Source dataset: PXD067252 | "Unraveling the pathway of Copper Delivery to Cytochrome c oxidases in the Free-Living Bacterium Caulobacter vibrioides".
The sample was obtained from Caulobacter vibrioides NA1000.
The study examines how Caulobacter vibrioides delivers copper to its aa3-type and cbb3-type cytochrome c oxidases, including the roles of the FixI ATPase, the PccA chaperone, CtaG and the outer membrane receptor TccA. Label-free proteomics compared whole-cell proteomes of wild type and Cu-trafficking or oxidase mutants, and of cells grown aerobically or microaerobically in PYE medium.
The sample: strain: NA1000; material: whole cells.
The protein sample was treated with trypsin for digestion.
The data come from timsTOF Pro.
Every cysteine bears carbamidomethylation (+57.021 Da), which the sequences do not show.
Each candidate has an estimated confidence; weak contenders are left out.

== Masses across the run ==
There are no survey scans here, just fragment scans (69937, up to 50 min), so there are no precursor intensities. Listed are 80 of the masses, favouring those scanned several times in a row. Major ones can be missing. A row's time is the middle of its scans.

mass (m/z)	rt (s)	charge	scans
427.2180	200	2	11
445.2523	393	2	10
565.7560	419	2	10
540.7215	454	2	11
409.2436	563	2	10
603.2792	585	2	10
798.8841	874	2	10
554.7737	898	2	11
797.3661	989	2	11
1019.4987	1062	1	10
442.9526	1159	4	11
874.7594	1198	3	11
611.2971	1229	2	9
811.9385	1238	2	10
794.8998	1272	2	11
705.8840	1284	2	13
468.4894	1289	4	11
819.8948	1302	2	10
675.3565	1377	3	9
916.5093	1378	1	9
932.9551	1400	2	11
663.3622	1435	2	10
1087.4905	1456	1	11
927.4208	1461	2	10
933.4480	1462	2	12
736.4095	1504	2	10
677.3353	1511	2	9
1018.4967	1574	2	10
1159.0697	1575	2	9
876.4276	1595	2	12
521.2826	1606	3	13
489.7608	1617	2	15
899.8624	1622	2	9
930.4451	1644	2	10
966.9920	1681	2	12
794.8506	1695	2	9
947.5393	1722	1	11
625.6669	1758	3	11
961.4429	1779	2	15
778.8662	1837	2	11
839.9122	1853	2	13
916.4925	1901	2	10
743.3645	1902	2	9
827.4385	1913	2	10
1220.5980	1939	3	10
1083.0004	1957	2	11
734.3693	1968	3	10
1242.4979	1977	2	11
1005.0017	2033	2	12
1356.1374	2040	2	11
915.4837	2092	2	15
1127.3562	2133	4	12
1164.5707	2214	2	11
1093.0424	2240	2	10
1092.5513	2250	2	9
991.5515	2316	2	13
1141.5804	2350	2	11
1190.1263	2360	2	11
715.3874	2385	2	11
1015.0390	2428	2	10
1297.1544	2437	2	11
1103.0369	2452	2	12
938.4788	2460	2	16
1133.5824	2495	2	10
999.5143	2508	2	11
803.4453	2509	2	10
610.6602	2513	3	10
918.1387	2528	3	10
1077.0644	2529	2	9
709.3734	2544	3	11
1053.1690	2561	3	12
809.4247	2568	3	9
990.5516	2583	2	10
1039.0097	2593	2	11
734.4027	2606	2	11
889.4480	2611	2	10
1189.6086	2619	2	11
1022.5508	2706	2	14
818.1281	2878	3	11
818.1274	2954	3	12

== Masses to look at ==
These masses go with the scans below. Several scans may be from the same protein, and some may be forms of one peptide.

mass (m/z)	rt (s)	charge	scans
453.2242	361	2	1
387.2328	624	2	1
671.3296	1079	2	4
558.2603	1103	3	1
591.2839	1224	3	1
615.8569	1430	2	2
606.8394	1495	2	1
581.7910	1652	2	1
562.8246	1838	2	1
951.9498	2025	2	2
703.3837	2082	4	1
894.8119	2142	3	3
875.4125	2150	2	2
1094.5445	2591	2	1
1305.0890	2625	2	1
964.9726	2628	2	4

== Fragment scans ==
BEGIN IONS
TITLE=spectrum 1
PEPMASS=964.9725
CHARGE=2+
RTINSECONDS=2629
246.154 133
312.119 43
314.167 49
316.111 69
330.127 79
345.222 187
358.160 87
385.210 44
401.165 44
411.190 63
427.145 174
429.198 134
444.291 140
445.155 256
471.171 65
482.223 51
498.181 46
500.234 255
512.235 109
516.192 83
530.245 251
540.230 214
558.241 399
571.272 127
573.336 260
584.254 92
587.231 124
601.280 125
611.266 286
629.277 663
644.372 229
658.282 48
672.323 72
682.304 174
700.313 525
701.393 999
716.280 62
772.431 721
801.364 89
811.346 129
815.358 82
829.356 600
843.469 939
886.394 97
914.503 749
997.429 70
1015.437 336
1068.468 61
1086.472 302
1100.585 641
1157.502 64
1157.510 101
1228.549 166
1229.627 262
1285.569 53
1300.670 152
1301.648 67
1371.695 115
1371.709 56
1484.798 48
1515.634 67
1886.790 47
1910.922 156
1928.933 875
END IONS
ID: EAEDLAAEWAAAGAEVVAR - 99%
Source protein: 2-dehydro-3-deoxygluconokinase (CCNA_01110, A0A0H3C5K3)
Fragment matches: 246.154 -> y2; 345.222 -> y3; 444.291 -> y4; 573.336 -> y5; 644.372 -> y6; 701.393 -> y7; 772.431 -> y8; 843.469 -> y9; 914.503 -> y10; 1100.585 -> y11; 1229.627 -> y12; 1300.670 -> y13; 1371.695 -> y14; 1484.798 -> y15; 330.127 -> b3; 445.155 -> b4; 558.241 -> b5; 629.277 -> b6; 700.313 -> b7; 829.356 -> b8; 1015.437 -> b9; 1086.472 -> b10; 1157.510 -> b11; 1228.549 -> b12; 1285.569 -> b13; 312.119 -> b3-H2O; 427.145 -> b4-H2O; 540.230 -> b5-H2O; 611.266 -> b6-H2O; 682.304 -> b7-H2O; 811.346 -> b8-H2O; 997.429 -> b9-H2O; 1068.468 -> b10-H2O; 530.245 -> a5; 601.280 -> a6; 672.323 -> a7; 801.364 -> a8; 1928.933 -> precursor; 316.111 -> internal-AED; 358.160 -> internal-EDL; 385.210 -> internal-LAAE; 429.198 -> internal-AEDL

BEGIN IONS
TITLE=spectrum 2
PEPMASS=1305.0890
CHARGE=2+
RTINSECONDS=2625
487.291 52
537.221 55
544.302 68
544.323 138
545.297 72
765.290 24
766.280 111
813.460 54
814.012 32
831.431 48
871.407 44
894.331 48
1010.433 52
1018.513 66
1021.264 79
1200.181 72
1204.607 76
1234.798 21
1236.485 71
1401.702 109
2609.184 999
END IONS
ID: CFEAEQEVNEGLWGGLMDGPGVSK - 60%
Source protein: Dioxygenase (CCNA_00815, A0A0H3C6L9), if the peptide is right
Fragment matches: 487.291 -> y5; 544.302 -> y6; 765.290 -> b6; 894.331 -> b7; 1236.485 -> b10; 2609.184 -> precursor

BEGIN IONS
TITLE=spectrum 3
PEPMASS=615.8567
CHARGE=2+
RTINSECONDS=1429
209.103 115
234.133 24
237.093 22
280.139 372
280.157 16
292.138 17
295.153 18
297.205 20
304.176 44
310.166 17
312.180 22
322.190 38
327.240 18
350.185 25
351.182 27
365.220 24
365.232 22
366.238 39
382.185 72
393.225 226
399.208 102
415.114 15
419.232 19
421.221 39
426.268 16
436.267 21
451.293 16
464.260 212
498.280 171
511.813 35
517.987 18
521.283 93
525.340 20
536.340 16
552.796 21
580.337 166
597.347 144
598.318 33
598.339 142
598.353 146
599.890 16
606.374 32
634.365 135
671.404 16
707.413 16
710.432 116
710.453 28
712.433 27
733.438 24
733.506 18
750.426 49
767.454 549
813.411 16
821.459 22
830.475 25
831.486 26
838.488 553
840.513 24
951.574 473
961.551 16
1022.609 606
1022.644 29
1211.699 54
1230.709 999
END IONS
ID: AHALAGIVVSHR - 99%
Source protein: 2-dehydro-3-deoxygluconokinase (CCNA_01110, A0A0H3C5K3)
Fragment matches: 312.180 -> y2; 399.208 -> y3; 498.280 -> y4; 597.347 -> y5; 710.432 -> y6; 767.454 -> y7; 838.488 -> y8; 951.574 -> y9; 1022.609 -> y10; 511.813 -> y10^2; 580.337 -> y11^2; 209.103 -> b2; 280.139 -> b3; 393.225 -> b4; 464.260 -> b5; 521.283 -> b6; 634.365 -> b7; 733.438 -> b8; 295.153 -> y2-NH3; 382.185 -> y3-NH3; 750.426 -> y7-NH3; 821.459 -> y8-NH3; 365.232 -> a4; 436.267 -> a5; 606.374 -> a7; 1230.709 -> precursor

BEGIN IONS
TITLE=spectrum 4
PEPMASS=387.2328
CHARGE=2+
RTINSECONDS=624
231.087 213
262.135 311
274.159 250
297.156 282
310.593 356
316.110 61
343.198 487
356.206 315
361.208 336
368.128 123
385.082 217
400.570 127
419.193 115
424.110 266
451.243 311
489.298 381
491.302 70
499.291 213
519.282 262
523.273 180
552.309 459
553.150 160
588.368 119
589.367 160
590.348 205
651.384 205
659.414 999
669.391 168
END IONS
ID: NAVKVDK - 90%
Source protein: Aryl-alcohol dehydrogenase (CCNA_02479, A0A0H3C967)
Fragment matches: 262.135 -> y2; 361.208 -> y3; 489.298 -> y4; 588.368 -> y5; 659.414 -> y6; 343.198 -> y3-H2O

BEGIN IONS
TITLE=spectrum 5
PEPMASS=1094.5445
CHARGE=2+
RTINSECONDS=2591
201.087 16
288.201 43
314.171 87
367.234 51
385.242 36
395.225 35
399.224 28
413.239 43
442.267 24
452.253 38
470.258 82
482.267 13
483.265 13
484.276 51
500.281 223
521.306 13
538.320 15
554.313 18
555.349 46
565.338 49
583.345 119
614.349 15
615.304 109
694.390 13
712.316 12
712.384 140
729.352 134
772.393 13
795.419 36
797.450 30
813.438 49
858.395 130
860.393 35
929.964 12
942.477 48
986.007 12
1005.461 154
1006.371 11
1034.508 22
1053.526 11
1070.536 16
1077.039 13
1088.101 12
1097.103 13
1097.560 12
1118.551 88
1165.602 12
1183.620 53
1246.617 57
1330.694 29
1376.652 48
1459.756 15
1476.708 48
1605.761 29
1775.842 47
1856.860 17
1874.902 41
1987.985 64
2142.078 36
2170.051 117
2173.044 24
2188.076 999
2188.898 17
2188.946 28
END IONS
ID: EALVGIETEQLFENDPDLR - 99%
Source protein: Poly(A) polymerase/tRNA-nucleotidyltransferase (CCNA_00413, A0A0H3C6S6)
Fragment matches: 288.201 -> y2; 500.281 -> y4; 615.304 -> y5; 729.352 -> y6; 858.395 -> y7; 1005.461 -> y8; 1118.551 -> y9; 1246.617 -> y10; 1476.708 -> y12; 1605.761 -> y13; 1775.842 -> y15; 1874.902 -> y16; 1987.985 -> y17; 201.087 -> b2; 314.171 -> b3; 413.239 -> b4; 470.258 -> b5; 583.345 -> b6; 712.384 -> b7; 813.438 -> b8; 942.477 -> b9; 1070.536 -> b10; 1183.620 -> b11; 1330.694 -> b12; 1459.756 -> b13; 482.267 -> y4-H2O; 483.265 -> y4-NH3; 712.316 -> y6-NH3; 986.007 -> y17-NH3^2; 395.225 -> b4-H2O; 452.253 -> b5-H2O; 565.338 -> b6-H2O; 694.390 -> b7-H2O; 795.419 -> b8-H2O; 1053.526 -> b10-NH3; 1165.602 -> b11-H2O; 385.242 -> a4; 442.267 -> a5; 555.349 -> a6; 2188.076 -> precursor; 399.224 -> internal-VGIE

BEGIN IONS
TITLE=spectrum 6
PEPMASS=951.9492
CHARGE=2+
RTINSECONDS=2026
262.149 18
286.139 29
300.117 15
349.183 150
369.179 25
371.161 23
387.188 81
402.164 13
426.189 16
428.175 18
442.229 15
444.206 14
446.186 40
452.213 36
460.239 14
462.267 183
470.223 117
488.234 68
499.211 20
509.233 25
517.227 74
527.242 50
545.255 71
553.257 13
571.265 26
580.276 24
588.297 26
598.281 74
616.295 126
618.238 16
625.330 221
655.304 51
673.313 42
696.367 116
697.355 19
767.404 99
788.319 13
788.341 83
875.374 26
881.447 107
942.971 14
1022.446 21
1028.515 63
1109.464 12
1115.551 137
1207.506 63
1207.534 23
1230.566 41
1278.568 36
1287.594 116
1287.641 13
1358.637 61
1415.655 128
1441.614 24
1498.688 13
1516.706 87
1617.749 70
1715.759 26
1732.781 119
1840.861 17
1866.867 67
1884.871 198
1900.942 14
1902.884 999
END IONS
ID: AVDTTGAGDSFNAAYLSSR - 99%
Source protein: 2-dehydro-3-deoxygluconokinase (CCNA_01110, A0A0H3C5K3)
Fragment matches: 262.149 -> y2; 349.183 -> y3; 462.267 -> y4; 625.330 -> y5; 696.367 -> y6; 767.404 -> y7; 881.447 -> y8; 1028.515 -> y9; 1115.551 -> y10; 1230.566 -> y11; 1287.594 -> y12; 1358.637 -> y13; 1415.655 -> y14; 1516.706 -> y15; 1617.749 -> y16; 1732.781 -> y17; 286.139 -> b3; 387.188 -> b4; 488.234 -> b5; 545.255 -> b6; 616.295 -> b7; 673.313 -> b8; 788.341 -> b9; 875.374 -> b10; 1022.446 -> b11; 1278.568 -> b14; 1441.614 -> b15; 1498.688 -> y15-H2O; 1715.759 -> y17-NH3; 369.179 -> b4-H2O; 470.223 -> b5-H2O; 527.242 -> b6-H2O; 598.281 -> b7-H2O; 655.304 -> b8-H2O; 460.239 -> a5; 588.297 -> a7; 1902.884 -> precursor

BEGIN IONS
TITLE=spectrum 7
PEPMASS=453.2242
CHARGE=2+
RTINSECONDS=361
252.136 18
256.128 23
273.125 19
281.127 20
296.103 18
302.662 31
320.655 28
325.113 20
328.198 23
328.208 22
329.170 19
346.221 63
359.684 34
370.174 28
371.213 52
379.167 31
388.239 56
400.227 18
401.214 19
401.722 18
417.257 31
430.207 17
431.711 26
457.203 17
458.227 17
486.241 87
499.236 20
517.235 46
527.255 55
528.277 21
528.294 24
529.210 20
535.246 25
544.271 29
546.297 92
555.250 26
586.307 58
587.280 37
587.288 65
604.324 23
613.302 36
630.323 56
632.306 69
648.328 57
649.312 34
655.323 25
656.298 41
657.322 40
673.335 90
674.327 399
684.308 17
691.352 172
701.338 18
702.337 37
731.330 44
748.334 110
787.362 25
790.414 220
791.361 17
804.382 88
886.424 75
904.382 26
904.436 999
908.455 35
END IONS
ID: DVSTDGRR - 99%
Source protein: Poly(A) polymerase/tRNA-nucleotidyltransferase (CCNA_00413, A0A0H3C6S6)
Fragment matches: 388.239 -> y3; 252.136 -> y4^2; 604.324 -> y5; 302.662 -> y5^2; 691.352 -> y6; 790.414 -> y7; 731.330 -> b7; 371.213 -> y3-NH3; 486.241 -> y4-NH3; 586.307 -> y5-H2O; 587.288 -> y5-NH3; 673.335 -> y6-H2O; 674.327 -> y6-NH3; 430.207 -> internal-TDGR

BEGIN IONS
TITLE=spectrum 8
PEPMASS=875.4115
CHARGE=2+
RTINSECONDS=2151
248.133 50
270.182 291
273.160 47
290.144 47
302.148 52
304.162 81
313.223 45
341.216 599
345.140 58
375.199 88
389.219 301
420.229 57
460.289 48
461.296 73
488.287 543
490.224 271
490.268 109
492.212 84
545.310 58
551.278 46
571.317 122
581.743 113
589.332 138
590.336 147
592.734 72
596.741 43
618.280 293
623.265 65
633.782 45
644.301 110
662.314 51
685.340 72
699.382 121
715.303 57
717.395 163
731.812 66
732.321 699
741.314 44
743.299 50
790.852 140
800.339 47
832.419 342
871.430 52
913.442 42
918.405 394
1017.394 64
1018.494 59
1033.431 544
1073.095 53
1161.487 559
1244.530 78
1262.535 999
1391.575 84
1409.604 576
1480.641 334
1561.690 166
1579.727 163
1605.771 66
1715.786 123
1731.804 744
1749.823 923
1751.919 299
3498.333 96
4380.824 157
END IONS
ID: AVVAFTQDWNQDAER - 99%
Source protein: Poly(A) polymerase/tRNA-nucleotidyltransferase (CCNA_00413, A0A0H3C6S6)
Fragment matches: 304.162 -> y2; 375.199 -> y3; 490.224 -> y4; 618.280 -> y5; 732.321 -> y6; 918.405 -> y7; 1033.431 -> y8; 1161.487 -> y9; 1262.535 -> y10; 1409.604 -> y11; 1480.641 -> y12; 1579.727 -> y13; 270.182 -> b3; 341.216 -> b4; 488.287 -> b5; 589.332 -> b6; 717.395 -> b7; 832.419 -> b8; 1018.494 -> b9; 715.303 -> y6-NH3; 1244.530 -> y10-H2O; 623.265 -> y10-NH3^2; 1391.575 -> y11-H2O; 731.812 -> y12-H2O^2; 1561.690 -> y13-H2O; 571.317 -> b6-H2O; 699.382 -> b7-H2O; 313.223 -> a4; 460.289 -> a5; 1749.823 -> precursor; 345.140 -> internal-TQD

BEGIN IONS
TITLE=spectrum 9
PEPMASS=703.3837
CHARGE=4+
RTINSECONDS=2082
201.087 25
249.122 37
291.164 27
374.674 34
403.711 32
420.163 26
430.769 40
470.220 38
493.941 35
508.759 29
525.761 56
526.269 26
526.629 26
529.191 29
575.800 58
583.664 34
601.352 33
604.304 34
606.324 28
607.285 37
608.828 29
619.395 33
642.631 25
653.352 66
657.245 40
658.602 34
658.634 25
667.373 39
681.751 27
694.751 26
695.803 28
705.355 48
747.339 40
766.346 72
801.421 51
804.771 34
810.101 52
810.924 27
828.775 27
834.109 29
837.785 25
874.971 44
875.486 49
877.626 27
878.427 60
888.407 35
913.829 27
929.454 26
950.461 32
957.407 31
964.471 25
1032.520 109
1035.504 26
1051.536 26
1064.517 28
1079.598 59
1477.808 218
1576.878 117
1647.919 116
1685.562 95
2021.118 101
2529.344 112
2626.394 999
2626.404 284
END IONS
ID: AIPTGVDHGTITAVSGGRPYEITTLRK - 90%
Source protein: Poly(A) polymerase/tRNA-nucleotidyltransferase (CCNA_00413, A0A0H3C6S6)
Fragment matches: 430.769 -> y7^2; 667.373 -> y11^2; 1477.808 -> y13; 1576.878 -> y14; 1647.919 -> y15; 874.971 -> y16^2; 583.664 -> y16^3; 810.101 -> y23^3; 2529.344 -> y24; 2626.394 -> y25; 913.829 -> y26^3; 608.828 -> b13-H2O^2; 470.220 -> internal-PTGVD; 607.285 -> internal-PTGVDH

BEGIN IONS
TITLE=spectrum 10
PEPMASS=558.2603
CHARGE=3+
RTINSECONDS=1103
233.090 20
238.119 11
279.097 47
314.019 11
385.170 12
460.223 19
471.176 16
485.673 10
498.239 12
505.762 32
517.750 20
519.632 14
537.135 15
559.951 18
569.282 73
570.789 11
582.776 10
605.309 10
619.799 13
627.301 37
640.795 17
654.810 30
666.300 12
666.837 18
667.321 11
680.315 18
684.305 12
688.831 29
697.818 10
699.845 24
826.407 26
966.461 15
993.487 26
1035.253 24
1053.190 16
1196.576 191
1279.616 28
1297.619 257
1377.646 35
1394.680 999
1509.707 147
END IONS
ID: YDPTGEGIRDAHEGR - 99%
Source protein: Poly(A) polymerase/tRNA-nucleotidyltransferase (CCNA_00413, A0A0H3C6S6)
Fragment matches: 498.239 -> y4; 569.282 -> y5; 684.305 -> y6; 505.762 -> y9^2; 1196.576 -> y11; 1297.619 -> y12; 1394.680 -> y13; 1509.707 -> y14; 279.097 -> b2; 666.300 -> y6-H2O; 993.487 -> y9-NH3; 1279.616 -> y12-H2O; 640.795 -> y12-NH3^2; 1377.646 -> y13-NH3; 688.831 -> y13-H2O^2; 385.170 -> internal-PTGE

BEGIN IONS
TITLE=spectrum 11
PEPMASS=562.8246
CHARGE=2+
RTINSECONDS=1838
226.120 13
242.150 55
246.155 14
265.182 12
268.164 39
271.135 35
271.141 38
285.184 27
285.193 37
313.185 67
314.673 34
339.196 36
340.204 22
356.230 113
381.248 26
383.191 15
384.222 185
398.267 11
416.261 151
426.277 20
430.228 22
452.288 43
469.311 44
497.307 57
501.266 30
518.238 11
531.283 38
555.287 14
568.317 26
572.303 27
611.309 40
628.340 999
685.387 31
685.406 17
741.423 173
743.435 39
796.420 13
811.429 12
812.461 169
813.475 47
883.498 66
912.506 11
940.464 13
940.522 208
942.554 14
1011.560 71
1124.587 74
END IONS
ID: LAGAAIPDAVAR - 99%
Source protein: 2-dehydro-3-deoxygluconokinase (CCNA_01110, A0A0H3C5K3)
Fragment matches: 246.155 -> y2; 416.261 -> y4; 531.283 -> y5; 628.340 -> y6; 314.673 -> y6^2; 741.423 -> y7; 812.461 -> y8; 883.498 -> y9; 940.522 -> y10; 1011.560 -> y11; 242.150 -> b3; 313.185 -> b4; 384.222 -> b5; 497.307 -> b6; 611.309 -> y6-NH3; 285.193 -> a4; 356.230 -> a5; 469.311 -> a6; 271.141 -> internal-AGAA; 383.191 -> internal-PDAV

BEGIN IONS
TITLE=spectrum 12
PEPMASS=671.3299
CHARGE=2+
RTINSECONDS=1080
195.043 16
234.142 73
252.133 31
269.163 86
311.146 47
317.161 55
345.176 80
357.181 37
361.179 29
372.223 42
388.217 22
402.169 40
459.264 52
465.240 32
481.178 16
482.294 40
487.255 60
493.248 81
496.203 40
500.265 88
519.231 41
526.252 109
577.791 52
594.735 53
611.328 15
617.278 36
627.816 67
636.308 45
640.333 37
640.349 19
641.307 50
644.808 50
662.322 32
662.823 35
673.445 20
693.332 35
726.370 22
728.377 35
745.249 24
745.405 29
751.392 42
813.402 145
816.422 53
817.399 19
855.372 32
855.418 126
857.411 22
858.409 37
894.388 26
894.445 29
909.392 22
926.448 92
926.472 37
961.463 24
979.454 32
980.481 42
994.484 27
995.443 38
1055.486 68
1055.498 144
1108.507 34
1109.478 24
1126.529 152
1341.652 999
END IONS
ID: none found

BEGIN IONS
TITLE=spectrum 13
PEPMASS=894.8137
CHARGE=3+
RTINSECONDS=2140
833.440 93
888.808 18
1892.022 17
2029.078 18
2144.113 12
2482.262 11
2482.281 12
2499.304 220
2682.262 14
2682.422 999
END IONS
ID: AIPTGVDHGTITAVSGGRPYEITTLR - 60%
Source protein: Poly(A) polymerase/tRNA-nucleotidyltransferase (CCNA_00413, A0A0H3C6S6), if the peptide is right
Fragment matches: 1892.022 -> y18; 2029.078 -> y19; 2144.113 -> y20; 833.440 -> y24^3; 888.808 -> precursor-H2O^3; 2682.422 -> precursor

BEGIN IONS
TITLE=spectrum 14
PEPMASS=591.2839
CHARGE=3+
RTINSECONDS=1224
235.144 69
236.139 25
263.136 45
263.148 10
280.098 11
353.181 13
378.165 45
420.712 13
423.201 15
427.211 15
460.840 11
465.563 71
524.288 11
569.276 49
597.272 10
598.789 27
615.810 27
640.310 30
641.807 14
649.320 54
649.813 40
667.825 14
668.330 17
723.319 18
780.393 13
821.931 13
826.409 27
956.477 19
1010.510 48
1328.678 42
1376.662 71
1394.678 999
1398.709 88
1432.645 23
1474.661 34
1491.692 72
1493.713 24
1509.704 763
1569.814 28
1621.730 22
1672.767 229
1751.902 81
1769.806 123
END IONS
Relative to scan 10, the neutral mass is about 99.07 Da heavier. Shared peaks include scan 10's y5, y13 and y14. Moved by the same mass: scan 10's b2 to 378.165 (b3 here).
ID: VYDPTGEGIRDAHEGR - 99%
Source protein: Poly(A) polymerase/tRNA-nucleotidyltransferase (CCNA_00413, A0A0H3C6S6)
Fragment matches: 569.276 -> y5; 420.712 -> y7^2; 1010.510 -> y9; 598.789 -> y11^2; 649.320 -> y12^2; 1394.678 -> y13; 465.563 -> y13^3; 1509.704 -> y14; 1672.767 -> y15; 263.136 -> b2; 378.165 -> b3; 640.310 -> y12-H2O^2; 1376.662 -> y13-H2O; 1491.692 -> y14-H2O; 235.144 -> a2

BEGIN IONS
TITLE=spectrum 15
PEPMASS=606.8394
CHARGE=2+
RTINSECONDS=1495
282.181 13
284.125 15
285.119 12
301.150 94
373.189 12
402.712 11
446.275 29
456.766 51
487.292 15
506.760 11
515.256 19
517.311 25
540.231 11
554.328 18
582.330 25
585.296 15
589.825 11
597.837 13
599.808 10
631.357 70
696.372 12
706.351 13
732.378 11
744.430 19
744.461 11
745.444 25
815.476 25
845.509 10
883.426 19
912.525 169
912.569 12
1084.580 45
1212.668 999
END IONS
ID: KGDPALNALSAR - 99%
Source protein: Alpha/beta hydrolase family protein (CCNA_02851, A0A0H3CD92)
Fragment matches: 446.275 -> y4; 517.311 -> y5; 631.357 -> y6; 744.430 -> y7; 815.476 -> y8; 912.525 -> y9; 456.766 -> y9^2; 1084.580 -> y11; 301.150 -> b3; 582.330 -> b6; 696.372 -> b7; 284.125 -> b3-NH3; 554.328 -> a6; 597.837 -> precursor-H2O^2; 1212.668 -> precursor; 282.181 -> internal-PAL

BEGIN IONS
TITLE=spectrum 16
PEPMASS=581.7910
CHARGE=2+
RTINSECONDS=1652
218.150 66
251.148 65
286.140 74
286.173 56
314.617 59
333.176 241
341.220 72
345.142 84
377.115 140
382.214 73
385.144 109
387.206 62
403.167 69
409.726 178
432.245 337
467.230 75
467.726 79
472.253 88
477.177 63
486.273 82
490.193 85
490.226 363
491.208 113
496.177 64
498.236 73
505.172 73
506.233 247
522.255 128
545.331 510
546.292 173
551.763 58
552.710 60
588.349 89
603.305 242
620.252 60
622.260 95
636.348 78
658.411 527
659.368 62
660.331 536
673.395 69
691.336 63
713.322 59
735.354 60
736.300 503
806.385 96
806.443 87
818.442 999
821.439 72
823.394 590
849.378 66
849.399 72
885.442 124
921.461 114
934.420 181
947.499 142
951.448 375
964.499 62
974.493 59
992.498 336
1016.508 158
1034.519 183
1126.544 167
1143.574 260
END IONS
ID: GASECLIVDAK - 99%
Source protein: Dioxygenase (CCNA_00815, A0A0H3C6L9)
Fragment matches: 218.150 -> y2; 333.176 -> y3; 432.245 -> y4; 545.331 -> y5; 658.411 -> y6; 818.442 -> y7; 409.726 -> y7^2; 947.499 -> y8; 1034.519 -> y9; 345.142 -> b4; 505.172 -> b5; 1016.508 -> y9-H2O; 713.322 -> b7-H2O; 477.177 -> a5; 286.140 -> internal-VDA; 377.115 -> internal-SEC; 387.206 -> internal-CLI; 403.167 -> internal-ECL; 486.273 -> internal-CLIV; 490.193 -> internal-SECL
Probable co-eluting peptide: LVQYGLDEAR/2 at m/z 582.30, with 341.220 -> b3; 490.226 -> y4; 603.305 -> y5; 660.331 -> y6; 823.394 -> y7; 951.448 -> y8

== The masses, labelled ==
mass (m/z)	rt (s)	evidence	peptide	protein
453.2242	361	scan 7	DVSTDGRR	Poly(A) polymerase/tRNA-nucleotidyltransferase (A0A0H3C6S6)
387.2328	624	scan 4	NAVKVDK	Aryl-alcohol dehydrogenase (A0A0H3C967)
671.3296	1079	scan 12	unassigned	-
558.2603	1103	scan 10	YDPTGEGIRDAHEGR	Poly(A) polymerase/tRNA-nucleotidyltransferase (A0A0H3C6S6)
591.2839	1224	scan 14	VYDPTGEGIRDAHEGR	Poly(A) polymerase/tRNA-nucleotidyltransferase (A0A0H3C6S6)
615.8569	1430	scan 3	AHALAGIVVSHR	2-dehydro-3-deoxygluconokinase (A0A0H3C5K3)
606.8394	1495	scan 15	KGDPALNALSAR	Alpha/beta hydrolase family protein (A0A0H3CD92)
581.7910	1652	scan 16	GASECLIVDAK	Dioxygenase (A0A0H3C6L9)
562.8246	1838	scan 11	LAGAAIPDAVAR	2-dehydro-3-deoxygluconokinase (A0A0H3C5K3)
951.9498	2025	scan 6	AVDTTGAGDSFNAAYLSSR	2-dehydro-3-deoxygluconokinase (A0A0H3C5K3)
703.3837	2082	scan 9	AIPTGVDHGTITAVSGGRPYEITTLRK	Poly(A) polymerase/tRNA-nucleotidyltransferase (A0A0H3C6S6)
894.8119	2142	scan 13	AIPTGVDHGTITAVSGGRPYEITTLR (uncertain)	Poly(A) polymerase/tRNA-nucleotidyltransferase (A0A0H3C6S6), if the peptide is right
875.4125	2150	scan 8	AVVAFTQDWNQDAER	Poly(A) polymerase/tRNA-nucleotidyltransferase (A0A0H3C6S6)
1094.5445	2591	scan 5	EALVGIETEQLFENDPDLR	Poly(A) polymerase/tRNA-nucleotidyltransferase (A0A0H3C6S6)
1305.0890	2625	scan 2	CFEAEQEVNEGLWGGLMDGPGVSK (uncertain)	Dioxygenase (A0A0H3C6L9), if the peptide is right
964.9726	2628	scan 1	EAEDLAAEWAAAGAEVVAR	2-dehydro-3-deoxygluconokinase (A0A0H3C5K3)

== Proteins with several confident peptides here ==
- Scans 1, 3, 6 and 11: 4 peptides of 2-dehydro-3-deoxygluconokinase (CCNA_01110, A0A0H3C5K3). These scans cover residues 209-227 and 252-294 of its 308 residues.
- Scans 5, 7, 8, 9, 10 and 14: 6 peptides of Poly(A) polymerase/tRNA-nucleotidyltransferase (CCNA_00413, A0A0H3C6S6). These scans cover residues 74-123, 139-154 and 250-268 of its 417 residues. Scan 13 may belong here too.